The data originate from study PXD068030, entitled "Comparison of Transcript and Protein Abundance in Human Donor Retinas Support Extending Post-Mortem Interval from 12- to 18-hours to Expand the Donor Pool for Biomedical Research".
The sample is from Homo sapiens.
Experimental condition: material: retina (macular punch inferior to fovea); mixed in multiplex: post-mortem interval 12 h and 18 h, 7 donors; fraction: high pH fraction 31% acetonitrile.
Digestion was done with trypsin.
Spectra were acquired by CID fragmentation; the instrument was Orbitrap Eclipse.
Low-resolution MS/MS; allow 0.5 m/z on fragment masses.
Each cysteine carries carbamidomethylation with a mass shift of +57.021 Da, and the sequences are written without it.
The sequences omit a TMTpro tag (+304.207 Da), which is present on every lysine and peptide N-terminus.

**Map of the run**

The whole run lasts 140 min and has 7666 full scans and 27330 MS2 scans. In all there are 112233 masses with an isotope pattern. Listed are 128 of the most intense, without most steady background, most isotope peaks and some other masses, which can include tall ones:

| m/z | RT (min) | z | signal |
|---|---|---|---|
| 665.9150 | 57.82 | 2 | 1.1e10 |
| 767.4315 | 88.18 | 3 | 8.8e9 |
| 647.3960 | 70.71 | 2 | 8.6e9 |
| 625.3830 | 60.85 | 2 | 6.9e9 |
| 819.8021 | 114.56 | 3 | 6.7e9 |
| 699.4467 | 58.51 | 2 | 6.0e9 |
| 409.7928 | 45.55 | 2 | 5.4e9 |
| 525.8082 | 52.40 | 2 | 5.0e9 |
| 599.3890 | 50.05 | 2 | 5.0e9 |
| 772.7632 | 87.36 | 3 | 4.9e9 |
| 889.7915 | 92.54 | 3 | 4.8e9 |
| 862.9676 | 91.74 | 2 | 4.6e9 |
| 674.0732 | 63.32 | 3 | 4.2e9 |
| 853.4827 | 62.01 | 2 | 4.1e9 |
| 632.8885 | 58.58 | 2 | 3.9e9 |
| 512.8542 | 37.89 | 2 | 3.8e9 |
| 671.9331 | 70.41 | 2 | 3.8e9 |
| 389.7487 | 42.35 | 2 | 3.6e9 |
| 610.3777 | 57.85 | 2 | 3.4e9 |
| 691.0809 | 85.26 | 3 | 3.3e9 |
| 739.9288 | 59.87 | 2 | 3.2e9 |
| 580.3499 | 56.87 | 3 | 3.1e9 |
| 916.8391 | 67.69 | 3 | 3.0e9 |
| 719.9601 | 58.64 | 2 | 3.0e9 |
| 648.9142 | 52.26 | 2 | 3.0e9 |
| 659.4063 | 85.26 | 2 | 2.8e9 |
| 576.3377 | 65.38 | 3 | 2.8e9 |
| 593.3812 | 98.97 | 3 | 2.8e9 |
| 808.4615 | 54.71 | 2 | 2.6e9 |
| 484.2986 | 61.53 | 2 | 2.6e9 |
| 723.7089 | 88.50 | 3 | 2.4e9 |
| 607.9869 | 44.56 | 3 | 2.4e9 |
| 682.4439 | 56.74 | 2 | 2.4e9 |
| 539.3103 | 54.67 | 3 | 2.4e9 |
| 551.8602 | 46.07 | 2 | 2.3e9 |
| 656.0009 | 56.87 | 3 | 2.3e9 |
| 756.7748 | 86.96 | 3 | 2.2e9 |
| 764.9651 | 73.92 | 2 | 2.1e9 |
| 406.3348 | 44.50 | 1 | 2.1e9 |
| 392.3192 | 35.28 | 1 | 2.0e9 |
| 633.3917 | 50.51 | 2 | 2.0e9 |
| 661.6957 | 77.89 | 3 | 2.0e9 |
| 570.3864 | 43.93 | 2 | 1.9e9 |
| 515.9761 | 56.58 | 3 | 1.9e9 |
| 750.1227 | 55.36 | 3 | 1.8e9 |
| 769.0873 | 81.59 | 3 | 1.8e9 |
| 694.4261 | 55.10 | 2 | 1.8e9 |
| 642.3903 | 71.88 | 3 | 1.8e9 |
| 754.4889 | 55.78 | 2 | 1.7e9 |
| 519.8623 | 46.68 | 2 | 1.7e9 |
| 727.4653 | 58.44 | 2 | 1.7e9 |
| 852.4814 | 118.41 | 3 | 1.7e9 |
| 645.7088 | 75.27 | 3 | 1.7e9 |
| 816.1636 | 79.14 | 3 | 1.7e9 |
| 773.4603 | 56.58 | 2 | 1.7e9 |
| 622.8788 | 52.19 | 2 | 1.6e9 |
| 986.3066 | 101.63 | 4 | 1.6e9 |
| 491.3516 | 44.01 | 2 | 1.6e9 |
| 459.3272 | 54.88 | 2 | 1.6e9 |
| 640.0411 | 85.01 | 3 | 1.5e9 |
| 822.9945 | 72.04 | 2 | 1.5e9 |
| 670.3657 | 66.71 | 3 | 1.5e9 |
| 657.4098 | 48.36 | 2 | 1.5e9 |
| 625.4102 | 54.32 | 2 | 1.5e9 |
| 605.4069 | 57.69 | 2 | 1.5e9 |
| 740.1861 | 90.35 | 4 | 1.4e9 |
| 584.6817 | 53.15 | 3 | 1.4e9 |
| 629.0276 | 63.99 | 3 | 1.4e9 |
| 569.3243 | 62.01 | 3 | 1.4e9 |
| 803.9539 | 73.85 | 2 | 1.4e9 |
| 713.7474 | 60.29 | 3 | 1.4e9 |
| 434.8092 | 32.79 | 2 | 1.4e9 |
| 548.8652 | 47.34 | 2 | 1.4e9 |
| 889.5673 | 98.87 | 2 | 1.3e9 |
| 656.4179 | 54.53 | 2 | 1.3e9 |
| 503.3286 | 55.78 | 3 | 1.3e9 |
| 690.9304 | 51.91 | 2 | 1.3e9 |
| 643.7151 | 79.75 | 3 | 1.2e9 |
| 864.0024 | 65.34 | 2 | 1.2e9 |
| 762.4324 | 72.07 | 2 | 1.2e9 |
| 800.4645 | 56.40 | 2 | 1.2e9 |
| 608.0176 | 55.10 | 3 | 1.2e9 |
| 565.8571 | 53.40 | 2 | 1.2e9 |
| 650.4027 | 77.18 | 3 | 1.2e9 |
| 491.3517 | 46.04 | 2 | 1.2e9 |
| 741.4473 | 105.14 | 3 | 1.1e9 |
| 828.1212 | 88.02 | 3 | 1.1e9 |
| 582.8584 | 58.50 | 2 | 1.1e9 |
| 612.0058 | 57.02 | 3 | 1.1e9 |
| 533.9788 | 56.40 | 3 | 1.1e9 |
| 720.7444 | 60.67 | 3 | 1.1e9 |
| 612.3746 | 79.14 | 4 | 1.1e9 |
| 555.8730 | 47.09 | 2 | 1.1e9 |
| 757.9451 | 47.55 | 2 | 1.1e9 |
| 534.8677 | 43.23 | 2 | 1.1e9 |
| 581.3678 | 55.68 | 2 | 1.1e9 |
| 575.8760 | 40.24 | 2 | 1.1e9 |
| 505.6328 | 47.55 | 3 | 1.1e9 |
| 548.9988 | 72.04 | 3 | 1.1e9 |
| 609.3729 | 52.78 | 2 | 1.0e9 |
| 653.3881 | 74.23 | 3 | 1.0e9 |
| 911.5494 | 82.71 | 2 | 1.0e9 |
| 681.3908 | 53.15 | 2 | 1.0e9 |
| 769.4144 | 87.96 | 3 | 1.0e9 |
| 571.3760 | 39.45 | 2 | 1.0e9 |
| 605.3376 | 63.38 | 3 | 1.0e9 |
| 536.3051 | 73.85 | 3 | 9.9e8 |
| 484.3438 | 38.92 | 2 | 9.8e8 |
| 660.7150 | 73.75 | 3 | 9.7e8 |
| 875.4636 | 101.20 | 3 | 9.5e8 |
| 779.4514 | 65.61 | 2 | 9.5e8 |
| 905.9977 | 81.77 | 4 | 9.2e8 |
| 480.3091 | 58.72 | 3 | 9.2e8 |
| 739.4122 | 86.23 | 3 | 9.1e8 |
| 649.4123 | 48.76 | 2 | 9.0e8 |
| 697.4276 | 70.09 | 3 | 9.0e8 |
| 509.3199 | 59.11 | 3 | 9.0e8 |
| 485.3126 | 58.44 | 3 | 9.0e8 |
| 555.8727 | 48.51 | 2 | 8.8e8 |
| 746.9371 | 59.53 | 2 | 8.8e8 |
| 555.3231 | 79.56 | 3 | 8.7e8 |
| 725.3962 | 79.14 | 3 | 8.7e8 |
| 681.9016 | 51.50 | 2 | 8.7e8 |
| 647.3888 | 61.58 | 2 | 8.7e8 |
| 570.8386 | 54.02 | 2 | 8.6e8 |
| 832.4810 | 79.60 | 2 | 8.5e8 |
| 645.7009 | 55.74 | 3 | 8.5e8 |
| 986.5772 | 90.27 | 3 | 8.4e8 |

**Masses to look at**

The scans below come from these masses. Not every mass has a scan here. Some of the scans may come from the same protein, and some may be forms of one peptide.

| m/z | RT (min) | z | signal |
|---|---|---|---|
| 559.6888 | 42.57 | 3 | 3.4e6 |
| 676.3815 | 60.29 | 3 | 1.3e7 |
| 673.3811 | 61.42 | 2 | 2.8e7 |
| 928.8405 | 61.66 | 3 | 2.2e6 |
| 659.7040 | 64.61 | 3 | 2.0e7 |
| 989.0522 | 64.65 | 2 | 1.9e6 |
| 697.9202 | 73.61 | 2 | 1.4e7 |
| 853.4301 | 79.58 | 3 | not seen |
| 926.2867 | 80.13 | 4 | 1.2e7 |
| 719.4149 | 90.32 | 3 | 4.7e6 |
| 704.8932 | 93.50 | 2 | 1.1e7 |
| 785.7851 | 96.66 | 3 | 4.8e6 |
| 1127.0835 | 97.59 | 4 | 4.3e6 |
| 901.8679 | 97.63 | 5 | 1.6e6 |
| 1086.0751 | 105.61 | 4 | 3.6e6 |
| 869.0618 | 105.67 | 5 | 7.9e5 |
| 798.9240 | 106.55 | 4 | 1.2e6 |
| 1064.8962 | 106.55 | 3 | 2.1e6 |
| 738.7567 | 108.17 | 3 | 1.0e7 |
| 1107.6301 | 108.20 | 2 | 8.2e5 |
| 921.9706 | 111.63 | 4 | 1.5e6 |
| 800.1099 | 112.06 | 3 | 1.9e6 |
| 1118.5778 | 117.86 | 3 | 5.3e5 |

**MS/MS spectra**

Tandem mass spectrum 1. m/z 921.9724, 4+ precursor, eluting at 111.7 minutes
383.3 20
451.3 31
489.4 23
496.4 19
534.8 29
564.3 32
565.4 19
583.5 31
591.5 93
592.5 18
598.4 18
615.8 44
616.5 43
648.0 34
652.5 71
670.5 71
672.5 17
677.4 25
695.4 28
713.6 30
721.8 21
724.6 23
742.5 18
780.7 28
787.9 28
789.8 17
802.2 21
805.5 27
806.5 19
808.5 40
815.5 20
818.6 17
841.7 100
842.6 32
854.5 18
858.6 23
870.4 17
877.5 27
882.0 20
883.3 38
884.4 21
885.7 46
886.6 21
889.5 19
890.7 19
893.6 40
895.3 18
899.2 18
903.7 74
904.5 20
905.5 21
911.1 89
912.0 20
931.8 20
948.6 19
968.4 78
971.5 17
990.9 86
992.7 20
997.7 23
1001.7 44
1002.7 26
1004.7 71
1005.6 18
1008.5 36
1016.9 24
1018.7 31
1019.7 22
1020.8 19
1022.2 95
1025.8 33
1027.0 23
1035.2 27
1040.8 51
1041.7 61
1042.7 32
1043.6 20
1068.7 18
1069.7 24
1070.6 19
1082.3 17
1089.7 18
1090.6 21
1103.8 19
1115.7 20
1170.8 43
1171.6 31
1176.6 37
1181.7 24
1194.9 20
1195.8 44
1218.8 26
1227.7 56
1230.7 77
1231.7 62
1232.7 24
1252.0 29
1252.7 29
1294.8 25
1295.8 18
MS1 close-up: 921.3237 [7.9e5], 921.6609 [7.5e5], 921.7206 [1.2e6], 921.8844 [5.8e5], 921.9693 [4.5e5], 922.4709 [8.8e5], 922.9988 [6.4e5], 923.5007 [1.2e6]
Likeliest peptide: AISCM[+15.9949]GQIICNLGDNLGSDLPNTLQIFLER as its M+2 isotope - good, 90%
Protein: Cullin-associated NEDD8-dissociated protein 1 (CAND1, Q86VP6)
Ion assignments:
y4	564.3
y5	677.4
y6	805.5
y10	1230.7
y11++	672.5
y14++	802.2
y15++	858.6
y18++	1001.7
y22++	1252.0
b2	489.4
b5	883.3
b7	1068.7
b8	1181.7
b9	1294.8
b17++	1069.7
b19++	1170.8
b5 isotope	884.4
y10 isotope	1231.7
b9 isotope	1295.8

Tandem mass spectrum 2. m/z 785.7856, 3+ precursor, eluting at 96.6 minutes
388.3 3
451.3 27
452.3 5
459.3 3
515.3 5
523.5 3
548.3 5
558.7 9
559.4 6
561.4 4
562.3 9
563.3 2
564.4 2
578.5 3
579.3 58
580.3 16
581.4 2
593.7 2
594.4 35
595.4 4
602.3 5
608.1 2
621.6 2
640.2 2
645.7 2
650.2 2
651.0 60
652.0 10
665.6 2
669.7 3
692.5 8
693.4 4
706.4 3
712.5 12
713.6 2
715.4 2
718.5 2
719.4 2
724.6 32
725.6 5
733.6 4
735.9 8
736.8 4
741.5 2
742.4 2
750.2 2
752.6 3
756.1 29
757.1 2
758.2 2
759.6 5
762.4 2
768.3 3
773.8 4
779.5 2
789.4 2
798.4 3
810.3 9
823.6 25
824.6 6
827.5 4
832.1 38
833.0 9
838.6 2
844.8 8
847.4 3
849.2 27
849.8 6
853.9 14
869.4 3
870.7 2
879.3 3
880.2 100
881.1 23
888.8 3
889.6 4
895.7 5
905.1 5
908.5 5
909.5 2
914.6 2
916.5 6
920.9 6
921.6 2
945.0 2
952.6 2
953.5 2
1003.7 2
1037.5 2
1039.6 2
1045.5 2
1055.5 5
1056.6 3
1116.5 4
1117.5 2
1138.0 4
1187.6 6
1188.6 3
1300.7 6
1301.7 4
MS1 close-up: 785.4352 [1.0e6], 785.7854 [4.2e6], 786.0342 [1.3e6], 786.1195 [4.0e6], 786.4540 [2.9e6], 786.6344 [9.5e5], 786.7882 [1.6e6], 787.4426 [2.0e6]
Likeliest peptide: ISSNPELAAIFESIQK - good, 90%
Protein: Cullin-associated NEDD8-dissociated protein 1 (CAND1, Q86VP6)
Ion assignments:
y1	451.3
y2	579.3
y3	692.5
y4	779.5
y5	908.5
y6	1055.5
y10++	712.5
b4	706.4
b7	1045.5
b8	1116.5
b8++	558.7
b9	1187.6
b9++	594.4
b10	1300.7
b10++	651.0
b11++	724.6
b13++	832.1
y2-NH3	562.3
b13-H2O++	823.6
b14-H2O++	880.2
y1 isotope	452.3
y2-NH3 isotope	563.3
y2 isotope	580.3
y3 isotope	693.4
y5 isotope	909.5
y6 isotope	1056.6
b8 isotope	1117.5
b9 isotope	1188.6
b10 isotope	1301.7

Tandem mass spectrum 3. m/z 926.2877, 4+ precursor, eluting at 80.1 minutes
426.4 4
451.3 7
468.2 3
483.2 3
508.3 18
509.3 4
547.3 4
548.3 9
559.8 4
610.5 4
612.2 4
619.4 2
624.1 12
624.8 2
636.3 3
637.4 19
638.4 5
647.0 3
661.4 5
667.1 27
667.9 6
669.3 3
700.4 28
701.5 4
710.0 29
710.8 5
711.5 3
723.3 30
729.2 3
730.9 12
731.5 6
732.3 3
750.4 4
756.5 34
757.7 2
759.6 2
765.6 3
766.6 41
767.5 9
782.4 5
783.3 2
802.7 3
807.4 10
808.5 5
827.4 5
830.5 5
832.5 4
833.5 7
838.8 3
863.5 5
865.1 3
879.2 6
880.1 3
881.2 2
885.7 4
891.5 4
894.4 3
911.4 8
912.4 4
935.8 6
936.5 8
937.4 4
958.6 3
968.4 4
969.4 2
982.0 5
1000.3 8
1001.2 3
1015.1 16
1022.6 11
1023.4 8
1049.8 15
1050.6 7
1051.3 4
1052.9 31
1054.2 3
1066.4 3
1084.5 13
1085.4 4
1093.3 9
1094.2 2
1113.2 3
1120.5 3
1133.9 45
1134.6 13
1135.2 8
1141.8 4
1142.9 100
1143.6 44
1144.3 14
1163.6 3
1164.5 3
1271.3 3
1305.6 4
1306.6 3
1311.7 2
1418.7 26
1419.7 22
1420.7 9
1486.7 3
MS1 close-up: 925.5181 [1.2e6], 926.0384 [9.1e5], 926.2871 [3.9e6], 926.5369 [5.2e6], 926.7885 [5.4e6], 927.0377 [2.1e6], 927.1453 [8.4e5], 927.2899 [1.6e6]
Likeliest peptide: GGKPGLTIQAPQLEVSVPSANIEGLEGK - firm, 99%
Protein: Neuroblast differentiation-associated protein AHNAK (AHNAK, Q09666)
Ion assignments:
y1	451.3
y2	508.3
y3	637.4
y4	750.4
y5	807.4
y6	936.5
y8	1163.6
y11	1418.7
y11++	710.0
b8++	667.1
b9++	730.9
b10++	766.6
b15++	1049.8
b16++	1093.3
b17++	1142.9
b3-H2O	833.5
b17-H2O++	1133.9
y2 isotope	509.3
y3 isotope	638.4
y5 isotope	808.5
y6 isotope	937.4
y11 isotope	1419.7

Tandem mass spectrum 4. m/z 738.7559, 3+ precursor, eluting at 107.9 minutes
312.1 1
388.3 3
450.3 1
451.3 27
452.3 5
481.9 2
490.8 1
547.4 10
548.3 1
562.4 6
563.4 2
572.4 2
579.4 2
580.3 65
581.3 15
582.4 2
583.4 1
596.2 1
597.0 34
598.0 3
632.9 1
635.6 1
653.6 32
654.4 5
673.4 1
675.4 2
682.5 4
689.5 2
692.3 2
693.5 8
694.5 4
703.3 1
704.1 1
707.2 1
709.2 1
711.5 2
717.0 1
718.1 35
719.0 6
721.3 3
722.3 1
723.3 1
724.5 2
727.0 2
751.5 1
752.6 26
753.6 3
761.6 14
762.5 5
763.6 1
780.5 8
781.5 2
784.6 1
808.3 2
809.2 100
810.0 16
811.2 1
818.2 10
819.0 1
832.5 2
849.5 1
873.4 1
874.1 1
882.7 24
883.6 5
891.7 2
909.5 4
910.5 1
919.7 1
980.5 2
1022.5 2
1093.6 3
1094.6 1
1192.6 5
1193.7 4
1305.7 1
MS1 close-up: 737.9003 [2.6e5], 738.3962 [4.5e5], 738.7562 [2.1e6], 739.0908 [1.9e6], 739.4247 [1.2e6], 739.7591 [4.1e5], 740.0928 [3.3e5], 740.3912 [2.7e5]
Likeliest peptide: SAADLSMLVLESLEK - firm, 99%
Protein: Golgi to ER traffic protein 4 homolog (GET4, Q7L5D6)
Ion assignments:
y1	451.3
y2	580.3
y3	693.5
y4	780.5
y5	909.5
b8	1093.6
b8++	547.4
b9	1192.6
b9++	597.0
b10++	653.6
b11++	718.1
b12++	761.6
b13++	818.2
b14++	882.7
y2-H2O	562.4
y5-H2O	891.7
b12-H2O++	752.6
b13-H2O++	809.2
y1 isotope	452.3
y2-H2O isotope	563.4
y2 isotope	581.3
y3 isotope	694.5
y4 isotope	781.5
y5 isotope	910.5
b8 isotope	1094.6
b9 isotope	1193.7

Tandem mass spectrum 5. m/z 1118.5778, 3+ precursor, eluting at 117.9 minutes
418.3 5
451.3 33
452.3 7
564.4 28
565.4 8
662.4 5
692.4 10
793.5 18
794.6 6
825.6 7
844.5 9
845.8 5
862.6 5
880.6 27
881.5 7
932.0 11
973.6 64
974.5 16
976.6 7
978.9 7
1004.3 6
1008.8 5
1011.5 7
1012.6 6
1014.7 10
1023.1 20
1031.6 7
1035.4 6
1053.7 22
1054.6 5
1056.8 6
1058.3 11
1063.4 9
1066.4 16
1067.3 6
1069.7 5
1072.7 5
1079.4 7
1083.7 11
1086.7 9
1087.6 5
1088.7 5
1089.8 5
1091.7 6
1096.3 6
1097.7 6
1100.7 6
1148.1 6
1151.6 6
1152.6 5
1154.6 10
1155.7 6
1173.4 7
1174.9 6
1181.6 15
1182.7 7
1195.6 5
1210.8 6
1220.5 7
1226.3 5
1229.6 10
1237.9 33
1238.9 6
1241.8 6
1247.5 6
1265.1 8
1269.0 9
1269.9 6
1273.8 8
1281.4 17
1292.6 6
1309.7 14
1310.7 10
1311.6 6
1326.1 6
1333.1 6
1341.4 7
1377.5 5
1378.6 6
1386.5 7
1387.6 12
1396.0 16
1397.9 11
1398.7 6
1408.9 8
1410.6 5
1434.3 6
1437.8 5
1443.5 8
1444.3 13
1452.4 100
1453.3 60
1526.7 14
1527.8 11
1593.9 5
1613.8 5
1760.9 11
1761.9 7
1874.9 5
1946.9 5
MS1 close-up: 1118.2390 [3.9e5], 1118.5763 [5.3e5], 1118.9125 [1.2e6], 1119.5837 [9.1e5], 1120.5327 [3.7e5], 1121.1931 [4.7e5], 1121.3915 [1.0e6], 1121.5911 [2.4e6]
Likeliest peptide: ILMYDITNEESFNAVQDWSTQIK - firm, 99%
Protein: Ras-related protein Rab-3C (RAB3C, Q96E17) (or a close relative)
Ion assignments:
y1	451.3
y2	564.4
y3	692.4
y4	793.5
y5	880.6
y7	1181.6
y8	1309.7
y9	1408.9
y11	1593.9
y14++	978.9
y16++	1100.7
y19++	1265.1
b1	418.3
b3	662.4
b4	825.6
b6	1053.7
b7	1154.6
b9	1397.9
b10	1526.7
b11	1613.8
b12	1760.9
b13	1874.9
b14++	973.6
b15++	1023.1
b18++	1237.9
b19++	1281.4
b21++	1396.0
b22++	1452.4
y1 isotope	452.3
y2 isotope	565.4
y4 isotope	794.6
y5 isotope	881.5
b6 isotope	1054.6
b7 isotope	1155.7
y7 isotope	1182.7
y8 isotope	1310.7
b9 isotope	1398.7
b10 isotope	1527.8
b12 isotope	1761.9

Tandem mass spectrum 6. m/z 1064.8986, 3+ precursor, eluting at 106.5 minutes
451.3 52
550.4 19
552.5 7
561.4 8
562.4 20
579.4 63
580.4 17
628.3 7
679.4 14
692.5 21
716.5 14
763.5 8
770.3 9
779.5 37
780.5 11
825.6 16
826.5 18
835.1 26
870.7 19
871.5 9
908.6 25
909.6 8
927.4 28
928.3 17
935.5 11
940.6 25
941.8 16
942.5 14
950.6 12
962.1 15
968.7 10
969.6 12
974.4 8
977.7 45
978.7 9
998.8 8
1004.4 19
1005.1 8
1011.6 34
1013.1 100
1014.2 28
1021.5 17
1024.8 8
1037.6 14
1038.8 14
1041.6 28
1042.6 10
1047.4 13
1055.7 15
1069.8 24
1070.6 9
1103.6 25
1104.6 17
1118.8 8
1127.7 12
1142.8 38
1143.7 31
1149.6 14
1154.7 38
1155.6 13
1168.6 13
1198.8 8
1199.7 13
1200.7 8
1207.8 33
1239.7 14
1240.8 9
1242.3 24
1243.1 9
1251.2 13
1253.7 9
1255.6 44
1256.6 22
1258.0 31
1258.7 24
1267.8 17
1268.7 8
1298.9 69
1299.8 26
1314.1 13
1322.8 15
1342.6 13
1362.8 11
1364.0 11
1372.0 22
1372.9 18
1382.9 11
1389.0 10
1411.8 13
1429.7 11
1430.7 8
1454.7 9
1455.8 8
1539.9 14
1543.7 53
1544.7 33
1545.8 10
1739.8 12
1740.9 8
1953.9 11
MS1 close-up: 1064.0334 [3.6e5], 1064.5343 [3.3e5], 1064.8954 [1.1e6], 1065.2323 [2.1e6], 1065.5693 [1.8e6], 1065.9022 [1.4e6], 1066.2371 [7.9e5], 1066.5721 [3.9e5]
Compared with scan 2, the neutral mass is about 837.34 Da heavier. Recurring here: scan 2's y1, y2, y3, y4, y5 and y6. Moved by the same mass, divided by the ion's charge: scan 2's b4 to 1543.7 (b11 here), b8 to 1953.9 (b15 here), b8++ to 977.7 (b15++ here), b9++ to 1013.1 (b16++ here), b10++ to 1069.8 (b17++ here).
Likeliest peptide: MSEFQSQISSNPELAAIFESIQK - firm, 99%
Protein: Cullin-associated NEDD8-dissociated protein 1 (CAND1, Q86VP6)
Ion assignments:
y1	451.3
y2	579.4
y3	692.5
y4	779.5
y5	908.6
y6	1055.7
y7	1168.6
y8	1239.7
y12++	825.6
y15++	969.6
b8	1255.6
b8++	628.3
b9	1342.6
b10	1429.7
b11	1543.7
b15	1953.9
b15++	977.7
b16++	1013.1
b17++	1069.8
b18++	1142.8
b19++	1207.8
b20++	1251.2
b22++	1372.0
y2-H2O	561.4
y2-NH3	562.4
b11-H2O++	763.5
b15-H2O++	968.7
b19-H2O++	1198.8
b20-H2O++	1242.3
b21-H2O++	1298.9
b22-H2O++	1362.8
y2 isotope	580.4
y4 isotope	780.5
y5 isotope	909.6
y8 isotope	1240.8
b8 isotope	1256.6
b10 isotope	1430.7
b11 isotope	1544.7

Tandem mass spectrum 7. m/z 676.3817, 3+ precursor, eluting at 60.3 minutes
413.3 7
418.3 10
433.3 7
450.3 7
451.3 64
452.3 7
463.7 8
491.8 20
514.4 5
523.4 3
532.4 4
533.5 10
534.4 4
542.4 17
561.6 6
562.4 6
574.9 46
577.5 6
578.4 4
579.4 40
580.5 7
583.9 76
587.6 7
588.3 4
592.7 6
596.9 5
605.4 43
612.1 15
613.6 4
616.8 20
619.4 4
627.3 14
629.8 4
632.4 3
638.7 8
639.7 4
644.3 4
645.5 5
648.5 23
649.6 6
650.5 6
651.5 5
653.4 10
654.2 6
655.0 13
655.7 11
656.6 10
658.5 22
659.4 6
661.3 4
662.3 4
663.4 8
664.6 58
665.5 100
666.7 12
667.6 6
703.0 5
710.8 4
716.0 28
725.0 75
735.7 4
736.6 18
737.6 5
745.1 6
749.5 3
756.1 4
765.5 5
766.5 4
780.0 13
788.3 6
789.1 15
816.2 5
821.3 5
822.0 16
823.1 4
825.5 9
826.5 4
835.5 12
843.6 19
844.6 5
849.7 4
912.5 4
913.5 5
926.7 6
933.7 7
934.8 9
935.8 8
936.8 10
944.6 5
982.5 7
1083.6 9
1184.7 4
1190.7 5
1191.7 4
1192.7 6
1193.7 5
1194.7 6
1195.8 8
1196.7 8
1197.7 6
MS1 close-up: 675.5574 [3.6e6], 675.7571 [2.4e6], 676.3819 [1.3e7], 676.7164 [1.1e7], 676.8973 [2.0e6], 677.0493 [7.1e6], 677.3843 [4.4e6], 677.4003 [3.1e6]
Likeliest peptide: SSASVVFTTYTQK - firm, 99%
Protein: Golgi to ER traffic protein 4 homolog (GET4, Q7L5D6)
Ion assignments:
y1	451.3
y2	579.4
y4	843.6
y5	944.6
y6++	523.4
y7	1192.7
y7++	596.9
b5	736.6
b6	835.5
b6++	418.3
b7	982.5
b7++	491.8
b8	1083.6
b8++	542.4
b9	1184.7
b11++	725.0
b12++	789.1
y1-H2O	433.3
y3-NH3	663.4
y4-H2O	825.5
b4-H2O	619.4
b8-H2O++	533.5
b9-H2O++	583.9
b10-H2O++	665.5
b11-H2O++	716.0
b12-H2O++	780.0
y1 isotope	452.3
y2 isotope	580.5
b5 isotope	737.6
y4 isotope	844.6
y7 isotope	1193.7

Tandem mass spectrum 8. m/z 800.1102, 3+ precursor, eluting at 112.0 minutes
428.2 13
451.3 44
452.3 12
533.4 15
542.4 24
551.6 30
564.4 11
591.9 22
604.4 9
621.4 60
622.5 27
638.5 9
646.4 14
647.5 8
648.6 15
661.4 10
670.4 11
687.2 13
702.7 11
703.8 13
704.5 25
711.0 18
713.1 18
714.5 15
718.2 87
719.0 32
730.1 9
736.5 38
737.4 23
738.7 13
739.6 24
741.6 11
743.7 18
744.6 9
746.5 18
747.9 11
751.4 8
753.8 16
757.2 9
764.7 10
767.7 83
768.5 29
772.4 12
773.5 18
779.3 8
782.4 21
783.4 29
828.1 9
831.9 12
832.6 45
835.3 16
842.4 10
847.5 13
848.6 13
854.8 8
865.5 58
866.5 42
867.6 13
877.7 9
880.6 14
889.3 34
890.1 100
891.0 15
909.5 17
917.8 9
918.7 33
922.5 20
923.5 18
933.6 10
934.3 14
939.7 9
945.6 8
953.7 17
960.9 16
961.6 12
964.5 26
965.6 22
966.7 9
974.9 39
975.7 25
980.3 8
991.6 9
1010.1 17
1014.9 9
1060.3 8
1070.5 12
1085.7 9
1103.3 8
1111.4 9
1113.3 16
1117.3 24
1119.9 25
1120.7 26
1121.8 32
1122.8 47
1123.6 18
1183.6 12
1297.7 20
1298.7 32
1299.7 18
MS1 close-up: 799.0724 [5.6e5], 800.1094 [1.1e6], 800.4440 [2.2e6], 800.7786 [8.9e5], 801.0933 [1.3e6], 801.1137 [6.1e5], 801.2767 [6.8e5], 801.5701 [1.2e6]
Likeliest peptide: LDIFEFLN[+0.9840]HVEDGLK - tentative, 40%
Protein: Cullin-associated NEDD8-dissociated protein 1 (CAND1, Q86VP6), if the peptide is right
Ion assignments:
y1	451.3
y2	564.4
y3	621.4
y4	736.5
y5	865.5
y6	964.5
y7++	551.6
y13++	933.6
b2	533.4
b3	646.4
b5	922.5
b7++	591.9
b8	1297.7
b9++	718.2
b10++	767.7
b12++	889.3
b14++	974.9
y3-NH3	604.4
y5-H2O	847.5
y1 isotope	452.3
y3 isotope	622.5
y4 isotope	737.4
y5 isotope	866.5

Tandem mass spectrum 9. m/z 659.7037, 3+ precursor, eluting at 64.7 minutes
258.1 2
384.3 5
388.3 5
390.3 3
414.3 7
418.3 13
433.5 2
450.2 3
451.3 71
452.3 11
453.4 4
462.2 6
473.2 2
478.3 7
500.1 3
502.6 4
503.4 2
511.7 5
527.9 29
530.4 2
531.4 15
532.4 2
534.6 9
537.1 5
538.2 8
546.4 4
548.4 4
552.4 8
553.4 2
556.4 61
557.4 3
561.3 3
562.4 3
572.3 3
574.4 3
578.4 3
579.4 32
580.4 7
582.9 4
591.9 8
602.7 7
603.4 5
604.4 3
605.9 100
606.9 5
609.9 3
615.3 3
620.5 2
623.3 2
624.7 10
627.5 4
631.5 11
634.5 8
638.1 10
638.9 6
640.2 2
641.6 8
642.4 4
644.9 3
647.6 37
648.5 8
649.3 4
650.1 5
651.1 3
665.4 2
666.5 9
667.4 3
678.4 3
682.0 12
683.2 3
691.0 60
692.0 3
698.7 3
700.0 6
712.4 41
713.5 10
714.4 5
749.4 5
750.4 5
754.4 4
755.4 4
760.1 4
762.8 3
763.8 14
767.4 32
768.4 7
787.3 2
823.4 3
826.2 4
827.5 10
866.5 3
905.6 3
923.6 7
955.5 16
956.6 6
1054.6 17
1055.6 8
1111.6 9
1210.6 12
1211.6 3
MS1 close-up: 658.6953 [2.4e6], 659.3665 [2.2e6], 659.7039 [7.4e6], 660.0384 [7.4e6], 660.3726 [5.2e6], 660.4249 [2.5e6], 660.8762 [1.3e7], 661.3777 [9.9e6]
Likeliest peptide: MDYLQVGVTSQK - firm, 99%
Protein: BBSome complex member BBS7 (BBS7, Q8IWZ6)
Ion assignments:
y1	451.3
y2	579.4
y3	666.5
y4	767.4
y5	866.5
y6	923.6
y6++	462.2
b4	827.5
b5	955.5
b6	1054.6
b6++	527.9
b7	1111.6
b7++	556.4
b8	1210.6
b8++	605.9
b11++	763.8
y2-H2O	561.3
y4-H2O	749.4
b9-H2O++	647.6
b10-H2O++	691.0
y1 isotope	452.3
y2 isotope	580.4
y3 isotope	667.4
y4 isotope	768.4
b5 isotope	956.6
b6 isotope	1055.6
b8 isotope	1211.6

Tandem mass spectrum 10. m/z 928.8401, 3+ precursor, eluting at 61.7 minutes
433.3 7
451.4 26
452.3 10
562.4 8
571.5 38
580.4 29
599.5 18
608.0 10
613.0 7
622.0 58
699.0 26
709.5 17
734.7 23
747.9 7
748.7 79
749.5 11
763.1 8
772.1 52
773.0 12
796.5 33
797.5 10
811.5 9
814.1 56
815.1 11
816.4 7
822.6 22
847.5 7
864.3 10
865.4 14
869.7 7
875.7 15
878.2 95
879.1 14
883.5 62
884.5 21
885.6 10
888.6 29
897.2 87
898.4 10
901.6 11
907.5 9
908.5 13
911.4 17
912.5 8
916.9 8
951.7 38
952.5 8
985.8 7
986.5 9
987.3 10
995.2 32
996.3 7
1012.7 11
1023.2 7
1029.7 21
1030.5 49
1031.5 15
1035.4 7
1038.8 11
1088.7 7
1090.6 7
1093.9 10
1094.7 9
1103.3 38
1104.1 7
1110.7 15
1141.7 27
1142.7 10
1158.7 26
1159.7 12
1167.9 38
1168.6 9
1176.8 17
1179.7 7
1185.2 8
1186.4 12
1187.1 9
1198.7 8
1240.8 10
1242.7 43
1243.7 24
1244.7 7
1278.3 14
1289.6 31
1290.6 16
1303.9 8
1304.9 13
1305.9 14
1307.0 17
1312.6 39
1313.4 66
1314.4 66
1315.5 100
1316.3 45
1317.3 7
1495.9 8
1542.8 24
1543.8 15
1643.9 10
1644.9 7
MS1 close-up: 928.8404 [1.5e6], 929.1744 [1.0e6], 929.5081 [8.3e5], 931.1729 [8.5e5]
Likeliest peptide: QKFETPGVMQFSSEEK - firm, 99%
Protein: 2-oxoglutarate dehydrogenase-like, mitochondrial (OGDHL, Q9ULD0)
Ion assignments:
y1	451.4
y2	580.4
y3	709.5
y4	796.5
y5	883.5
y6	1030.5
y7	1158.7
y8	1289.6
y11	1542.8
y11++	772.1
y12	1643.9
y12++	822.6
y15++	1176.8
b3	1012.7
b4	1141.7
b4++	571.5
b5	1242.7
b5++	622.0
b7++	699.0
b8	1495.9
b8++	748.7
b9++	814.1
b10++	878.2
b11++	951.7
b12++	995.2
b13++	1038.8
b14++	1103.3
b15++	1167.9
y2-H2O	562.4
y11-H2O++	763.1
b2-H2O	847.5
b13-H2O++	1029.7
y1 isotope	452.3
y4 isotope	797.5
y5 isotope	884.5
y6 isotope	1031.5
b4 isotope	1142.7
y7 isotope	1159.7
b5 isotope	1243.7
y8 isotope	1290.6
y11 isotope	1543.8
y12 isotope	1644.9

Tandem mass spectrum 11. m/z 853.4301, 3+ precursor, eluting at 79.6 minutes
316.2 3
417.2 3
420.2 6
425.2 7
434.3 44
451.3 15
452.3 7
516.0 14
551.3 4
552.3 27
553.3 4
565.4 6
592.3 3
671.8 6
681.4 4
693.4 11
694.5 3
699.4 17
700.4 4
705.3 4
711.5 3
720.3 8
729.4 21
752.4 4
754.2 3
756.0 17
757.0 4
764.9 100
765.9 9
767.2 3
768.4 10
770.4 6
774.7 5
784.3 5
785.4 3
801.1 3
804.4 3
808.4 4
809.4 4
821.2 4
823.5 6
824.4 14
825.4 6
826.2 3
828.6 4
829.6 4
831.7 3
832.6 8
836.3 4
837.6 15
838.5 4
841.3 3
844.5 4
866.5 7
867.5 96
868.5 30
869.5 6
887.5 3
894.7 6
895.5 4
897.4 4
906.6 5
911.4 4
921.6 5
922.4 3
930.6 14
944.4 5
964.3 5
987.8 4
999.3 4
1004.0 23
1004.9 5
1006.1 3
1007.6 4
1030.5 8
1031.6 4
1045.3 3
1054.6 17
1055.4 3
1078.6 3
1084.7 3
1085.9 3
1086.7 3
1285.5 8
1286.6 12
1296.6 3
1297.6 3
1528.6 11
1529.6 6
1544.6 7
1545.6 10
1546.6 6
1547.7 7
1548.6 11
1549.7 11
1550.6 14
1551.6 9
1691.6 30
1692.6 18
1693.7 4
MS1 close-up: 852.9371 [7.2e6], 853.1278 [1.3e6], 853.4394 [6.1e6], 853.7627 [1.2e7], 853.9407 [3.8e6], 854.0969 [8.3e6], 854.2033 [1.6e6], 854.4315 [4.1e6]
Likeliest peptide: FLQMSNDDSDAYPAFTK - firm, 99%
Protein: 2-oxoglutarate dehydrogenase-like, mitochondrial (OGDHL, Q9ULD0)
Ion assignments:
y1	451.3
y2	552.3
y3	699.4
y4	770.4
y5	867.5
y5++	434.3
y6	1030.5
y6++	516.0
y7++	551.3
b2	565.4
b3	693.4
b4	824.4
b5	911.4
b9++	671.8
b10++	729.4
b11	1528.6
b11++	764.9
b12	1691.6
b14++	930.6
b15++	1004.0
b16++	1054.6
y3-H2O	681.4
y4-H2O	752.4
y9-NH3	1286.6
b11-H2O++	756.0
b12-H2O++	837.6
y2 isotope	553.3
b3 isotope	694.5
y3 isotope	700.4
b4 isotope	825.4
y5 isotope	868.5
y6 isotope	1031.6
b11 isotope	1529.6
b12 isotope	1692.6

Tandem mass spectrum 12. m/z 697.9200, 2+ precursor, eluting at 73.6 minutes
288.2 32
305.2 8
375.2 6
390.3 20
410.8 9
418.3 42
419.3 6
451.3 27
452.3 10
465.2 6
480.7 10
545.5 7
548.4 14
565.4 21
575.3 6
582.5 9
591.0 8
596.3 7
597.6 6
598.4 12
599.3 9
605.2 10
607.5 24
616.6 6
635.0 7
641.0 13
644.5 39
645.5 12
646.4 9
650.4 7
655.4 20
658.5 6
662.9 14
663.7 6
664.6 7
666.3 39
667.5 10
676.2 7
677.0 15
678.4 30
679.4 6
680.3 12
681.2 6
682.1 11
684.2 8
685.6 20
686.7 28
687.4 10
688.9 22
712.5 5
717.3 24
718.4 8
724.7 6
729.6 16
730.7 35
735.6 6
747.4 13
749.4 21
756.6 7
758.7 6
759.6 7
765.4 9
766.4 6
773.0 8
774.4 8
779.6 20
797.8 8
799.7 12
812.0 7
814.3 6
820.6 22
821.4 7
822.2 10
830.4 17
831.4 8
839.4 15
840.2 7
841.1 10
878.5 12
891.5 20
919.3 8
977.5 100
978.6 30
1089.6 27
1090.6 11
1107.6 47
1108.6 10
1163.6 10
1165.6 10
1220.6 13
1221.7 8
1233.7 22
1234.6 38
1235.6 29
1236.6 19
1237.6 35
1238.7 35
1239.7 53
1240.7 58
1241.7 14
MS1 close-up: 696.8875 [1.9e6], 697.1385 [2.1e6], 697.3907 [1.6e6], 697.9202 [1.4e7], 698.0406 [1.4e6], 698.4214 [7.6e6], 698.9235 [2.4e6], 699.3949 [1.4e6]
Likeliest peptide: IFIAAASEIR - firm, 99%
Protein: BBSome complex member BBS7 (BBS7, Q8IWZ6)
Ion assignments:
y2	288.2
y5	575.3
y6	646.4
y7	717.3
y8	830.4
y9	977.5
b1	418.3
b2	565.4
b3	678.4
b4	749.4
b5	820.6
b6	891.5
b8	1107.6
b9	1220.6
b8-H2O	1089.6
a1	390.3
a3	650.4
precursor-H2O++	688.9
b1 isotope	419.3
b3 isotope	679.4
y7 isotope	718.4
y8 isotope	831.4
b8-H2O isotope	1090.6
b8 isotope	1108.6
b9 isotope	1221.7

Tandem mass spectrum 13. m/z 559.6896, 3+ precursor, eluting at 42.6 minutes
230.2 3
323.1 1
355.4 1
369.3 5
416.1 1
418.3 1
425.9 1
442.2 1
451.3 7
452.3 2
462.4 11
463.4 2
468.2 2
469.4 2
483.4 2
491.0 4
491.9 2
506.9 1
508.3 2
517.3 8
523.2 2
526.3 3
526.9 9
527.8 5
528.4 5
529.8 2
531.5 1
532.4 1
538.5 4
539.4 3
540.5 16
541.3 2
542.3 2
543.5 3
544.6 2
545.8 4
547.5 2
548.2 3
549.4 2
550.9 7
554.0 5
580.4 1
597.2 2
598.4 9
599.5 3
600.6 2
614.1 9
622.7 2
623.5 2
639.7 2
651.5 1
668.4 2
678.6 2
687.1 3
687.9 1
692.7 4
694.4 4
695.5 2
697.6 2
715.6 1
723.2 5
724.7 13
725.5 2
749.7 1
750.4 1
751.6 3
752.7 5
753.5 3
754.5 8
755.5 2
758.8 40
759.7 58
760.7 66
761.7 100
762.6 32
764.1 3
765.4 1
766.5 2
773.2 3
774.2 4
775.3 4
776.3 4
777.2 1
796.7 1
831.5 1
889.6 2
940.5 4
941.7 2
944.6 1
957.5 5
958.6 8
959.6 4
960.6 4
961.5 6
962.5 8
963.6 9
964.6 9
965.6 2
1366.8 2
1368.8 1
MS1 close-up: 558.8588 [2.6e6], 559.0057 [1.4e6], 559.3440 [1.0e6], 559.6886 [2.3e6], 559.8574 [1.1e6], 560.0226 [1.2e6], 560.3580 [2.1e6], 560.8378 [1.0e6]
Likeliest peptide: KGEGVFK - good, 90%
Protein: BBSome complex member BBS7 (BBS7, Q8IWZ6)
Ion assignments:
y1	451.3
y2	598.4
y3	697.6
y4	754.5
y6	940.5
b4++	491.0
b5++	540.5
b6++	614.1
b4-H2O	962.5
b4-NH3	963.6
b3++ or y6-NH3++	462.4
y1 isotope	452.3
y2 isotope	599.5
y4 isotope	755.5
y6 isotope	941.7

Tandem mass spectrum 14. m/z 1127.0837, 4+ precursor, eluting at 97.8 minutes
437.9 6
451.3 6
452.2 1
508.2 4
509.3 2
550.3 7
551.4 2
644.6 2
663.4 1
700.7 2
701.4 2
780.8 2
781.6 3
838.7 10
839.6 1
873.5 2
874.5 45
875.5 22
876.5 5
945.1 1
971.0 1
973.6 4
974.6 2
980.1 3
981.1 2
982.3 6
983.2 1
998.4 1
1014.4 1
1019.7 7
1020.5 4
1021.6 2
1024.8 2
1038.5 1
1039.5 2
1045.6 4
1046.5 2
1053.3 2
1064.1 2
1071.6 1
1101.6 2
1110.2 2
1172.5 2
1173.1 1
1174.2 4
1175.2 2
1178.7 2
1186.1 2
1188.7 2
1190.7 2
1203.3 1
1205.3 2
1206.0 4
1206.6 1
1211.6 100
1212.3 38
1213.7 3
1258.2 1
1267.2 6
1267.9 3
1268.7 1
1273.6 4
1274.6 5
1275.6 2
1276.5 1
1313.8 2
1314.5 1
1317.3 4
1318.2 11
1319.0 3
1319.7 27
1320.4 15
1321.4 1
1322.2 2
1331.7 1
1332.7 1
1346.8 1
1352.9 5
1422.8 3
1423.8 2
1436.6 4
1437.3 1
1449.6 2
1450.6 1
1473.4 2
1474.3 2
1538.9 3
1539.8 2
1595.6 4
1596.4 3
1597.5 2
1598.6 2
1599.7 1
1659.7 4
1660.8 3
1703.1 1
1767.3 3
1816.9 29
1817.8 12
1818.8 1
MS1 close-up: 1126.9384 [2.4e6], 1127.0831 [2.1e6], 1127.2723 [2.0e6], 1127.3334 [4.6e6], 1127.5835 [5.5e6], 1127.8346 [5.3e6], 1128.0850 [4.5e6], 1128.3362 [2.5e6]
Likeliest peptide: QTRPVQSWLCDPDAMEQGETPLTMLQSQVPNIVK - firm, 99%
Protein: Cullin-associated NEDD8-dissociated protein 1 (CAND1, Q86VP6)
Ion assignments:
y1	451.3
y2	550.3
y5	874.5
y5++	437.9
y6	973.6
b8++	644.6
b11++	838.7
b14++	980.1
b15++	1045.6
b16++	1110.2
b17++	1174.2
b19++	1267.2
b22++	1422.8
b24++	1538.9
y1 isotope	452.2
y2 isotope	551.4
y5 isotope	875.5
y6 isotope	974.6

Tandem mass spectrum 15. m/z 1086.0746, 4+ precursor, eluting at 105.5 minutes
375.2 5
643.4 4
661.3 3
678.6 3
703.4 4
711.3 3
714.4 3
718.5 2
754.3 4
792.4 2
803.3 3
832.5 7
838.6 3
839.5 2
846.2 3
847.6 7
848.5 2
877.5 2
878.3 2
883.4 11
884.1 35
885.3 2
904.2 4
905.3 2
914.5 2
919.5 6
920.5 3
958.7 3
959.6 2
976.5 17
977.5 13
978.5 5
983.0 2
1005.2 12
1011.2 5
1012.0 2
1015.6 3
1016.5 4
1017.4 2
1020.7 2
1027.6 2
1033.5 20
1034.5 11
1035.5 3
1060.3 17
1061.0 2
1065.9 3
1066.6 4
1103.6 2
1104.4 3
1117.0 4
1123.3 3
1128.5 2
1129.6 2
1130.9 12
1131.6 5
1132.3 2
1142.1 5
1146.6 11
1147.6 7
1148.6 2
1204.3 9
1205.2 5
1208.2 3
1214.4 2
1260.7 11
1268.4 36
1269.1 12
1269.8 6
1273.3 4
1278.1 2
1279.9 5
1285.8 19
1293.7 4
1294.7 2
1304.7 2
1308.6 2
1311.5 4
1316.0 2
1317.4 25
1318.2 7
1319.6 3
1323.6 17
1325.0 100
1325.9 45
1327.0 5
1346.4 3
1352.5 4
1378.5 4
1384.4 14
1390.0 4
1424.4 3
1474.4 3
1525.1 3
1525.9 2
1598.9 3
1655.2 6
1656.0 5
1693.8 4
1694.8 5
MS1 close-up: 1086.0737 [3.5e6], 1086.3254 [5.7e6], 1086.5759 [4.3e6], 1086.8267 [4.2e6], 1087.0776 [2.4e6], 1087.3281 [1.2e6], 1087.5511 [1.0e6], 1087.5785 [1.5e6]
Likeliest peptide: LAFYDLQEADLDKEFQLPTTTFIGGSENTLSLR - firm, 99%
Protein: 2-oxoglutarate dehydrogenase-like, mitochondrial (OGDHL, Q9ULD0)
Ion assignments:
y3	375.2
y6	703.4
y7	832.5
y8	919.5
y9	976.5
y10	1033.5
y11	1146.6
y12	1293.7
y16	1693.8
y16++	847.6
y17++	904.2
b5	914.5
b6	1027.6
b14++	1130.9
b15++	1204.3
b16++	1268.4
b17++	1325.0
b20++	1474.4
y10-H2O	1015.6
y8 isotope	920.5
y9 isotope	977.5
y10 isotope	1034.5
y11 isotope	1147.6
y12 isotope	1294.7
y16 isotope	1694.8

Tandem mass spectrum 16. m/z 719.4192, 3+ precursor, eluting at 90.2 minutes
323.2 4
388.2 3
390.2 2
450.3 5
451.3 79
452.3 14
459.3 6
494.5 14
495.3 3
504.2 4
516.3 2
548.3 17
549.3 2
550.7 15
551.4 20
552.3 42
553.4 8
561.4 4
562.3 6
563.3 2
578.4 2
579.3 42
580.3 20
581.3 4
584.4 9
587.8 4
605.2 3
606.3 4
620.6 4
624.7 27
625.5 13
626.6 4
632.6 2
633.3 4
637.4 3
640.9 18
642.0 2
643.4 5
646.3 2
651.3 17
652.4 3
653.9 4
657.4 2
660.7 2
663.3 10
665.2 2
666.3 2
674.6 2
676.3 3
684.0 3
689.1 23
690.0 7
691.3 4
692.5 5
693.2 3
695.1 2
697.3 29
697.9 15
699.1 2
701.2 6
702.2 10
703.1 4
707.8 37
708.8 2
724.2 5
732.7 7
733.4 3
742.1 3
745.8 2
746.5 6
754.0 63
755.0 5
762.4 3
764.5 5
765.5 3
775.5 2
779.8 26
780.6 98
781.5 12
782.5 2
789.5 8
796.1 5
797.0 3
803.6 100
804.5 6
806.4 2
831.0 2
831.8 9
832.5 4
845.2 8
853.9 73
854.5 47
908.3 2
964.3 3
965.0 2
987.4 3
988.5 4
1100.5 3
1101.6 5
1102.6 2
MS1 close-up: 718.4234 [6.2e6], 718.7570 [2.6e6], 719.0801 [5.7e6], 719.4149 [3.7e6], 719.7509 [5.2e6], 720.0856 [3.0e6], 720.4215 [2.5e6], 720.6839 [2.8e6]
Likeliest peptide: SNPELAAIFESIQK as its M+1 isotope - tentative, 60%; or SN[+0.9840]PELAALFESIQK - speculative, 5%
Protein: Cullin-associated NEDD8-dissociated protein 1 (CAND1, Q86VP6) (or a close relative), if the peptide is right
Ion assignments (best match):
y1	451.3
y2	579.3
y3	692.5
b7	987.4
b7++	494.5
b8	1100.5
b8++	550.7
b9++	624.7
b10++	689.1
y1 isotope	452.3
y2 isotope	580.3

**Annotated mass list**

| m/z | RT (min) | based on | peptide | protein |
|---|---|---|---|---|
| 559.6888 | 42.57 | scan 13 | KGEGVFK | BBS7 |
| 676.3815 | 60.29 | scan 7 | SSASVVFTTYTQK | GET4 |
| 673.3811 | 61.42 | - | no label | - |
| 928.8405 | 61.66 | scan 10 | QKFETPGVMQFSSEEK | OGDHL |
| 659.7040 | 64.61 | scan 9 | MDYLQVGVTSQK | BBS7 |
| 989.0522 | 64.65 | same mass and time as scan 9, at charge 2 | MDYLQVGVTSQK | BBS7 |
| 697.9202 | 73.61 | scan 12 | IFIAAASEIR | BBS7 |
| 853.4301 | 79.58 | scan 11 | FLQMSNDDSDAYPAFTK | OGDHL |
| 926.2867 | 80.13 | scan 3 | GGKPGLTIQAPQLEVSVPSANIEGLEGK | AHNAK |
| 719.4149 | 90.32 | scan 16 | SNPELAAIFESIQK as its M+1 isotope (uncertain) | CAND1 (or a close relative), if the peptide is right |
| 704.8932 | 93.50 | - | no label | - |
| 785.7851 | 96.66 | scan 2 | ISSNPELAAIFESIQK | CAND1 |
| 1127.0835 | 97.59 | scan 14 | QTRPVQSWLCDPDAMEQGETPLTMLQSQVPNIVK | CAND1 |
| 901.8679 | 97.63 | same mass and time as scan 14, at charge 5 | QTRPVQSWLCDPDAMEQGETPLTMLQSQVPNIVK | CAND1 |
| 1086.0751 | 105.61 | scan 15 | LAFYDLQEADLDKEFQLPTTTFIGGSENTLSLR | OGDHL |
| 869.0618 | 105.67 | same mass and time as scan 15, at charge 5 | LAFYDLQEADLDKEFQLPTTTFIGGSENTLSLR | OGDHL |
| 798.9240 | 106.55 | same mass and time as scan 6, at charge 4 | MSEFQSQISSNPELAAIFESIQK | CAND1 |
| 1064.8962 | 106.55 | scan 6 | MSEFQSQISSNPELAAIFESIQK | CAND1 |
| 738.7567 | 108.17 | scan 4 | SAADLSMLVLESLEK | GET4 |
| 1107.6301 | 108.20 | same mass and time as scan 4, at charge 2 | SAADLSMLVLESLEK | GET4 |
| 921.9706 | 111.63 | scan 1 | AISCM[+15.9949]GQIICNLGDNLGSDLPNTLQIFLER as its M+2 isotope | CAND1 |
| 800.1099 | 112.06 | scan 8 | LDIFEFLN[+0.9840]HVEDGLK (only a guess) | CAND1, if the peptide is right |
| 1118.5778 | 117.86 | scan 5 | ILMYDITNEESFNAVQDWSTQIK | RAB3C (or a close relative) |

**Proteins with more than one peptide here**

- Scans 1, 2, 6 and 14: 4 peptides of Cullin-associated NEDD8-dissociated protein 1 (CAND1, Q86VP6). These scans cover residues 404-437, 589-618 and 1195-1217 of its 1230 residues. Scans 8 and 16 may belong here too.
- Scans 4 and 7: 2 peptides of Golgi to ER traffic protein 4 homolog (GET4, Q7L5D6). These scans cover residues 81-95 and 210-222 of its 327 residues.
- Scans 9, 12 and 13: 3 peptides of BBSome complex member BBS7 (BBS7, Q8IWZ6). These scans cover residues 8-19, 82-91 and 560-566 of its 715 residues.
- Scans 10, 11 and 15: 3 peptides of 2-oxoglutarate dehydrogenase-like, mitochondrial (OGDHL, Q9ULD0). These scans cover residues 159-191, 223-238 and 785-801 of its 1010 residues.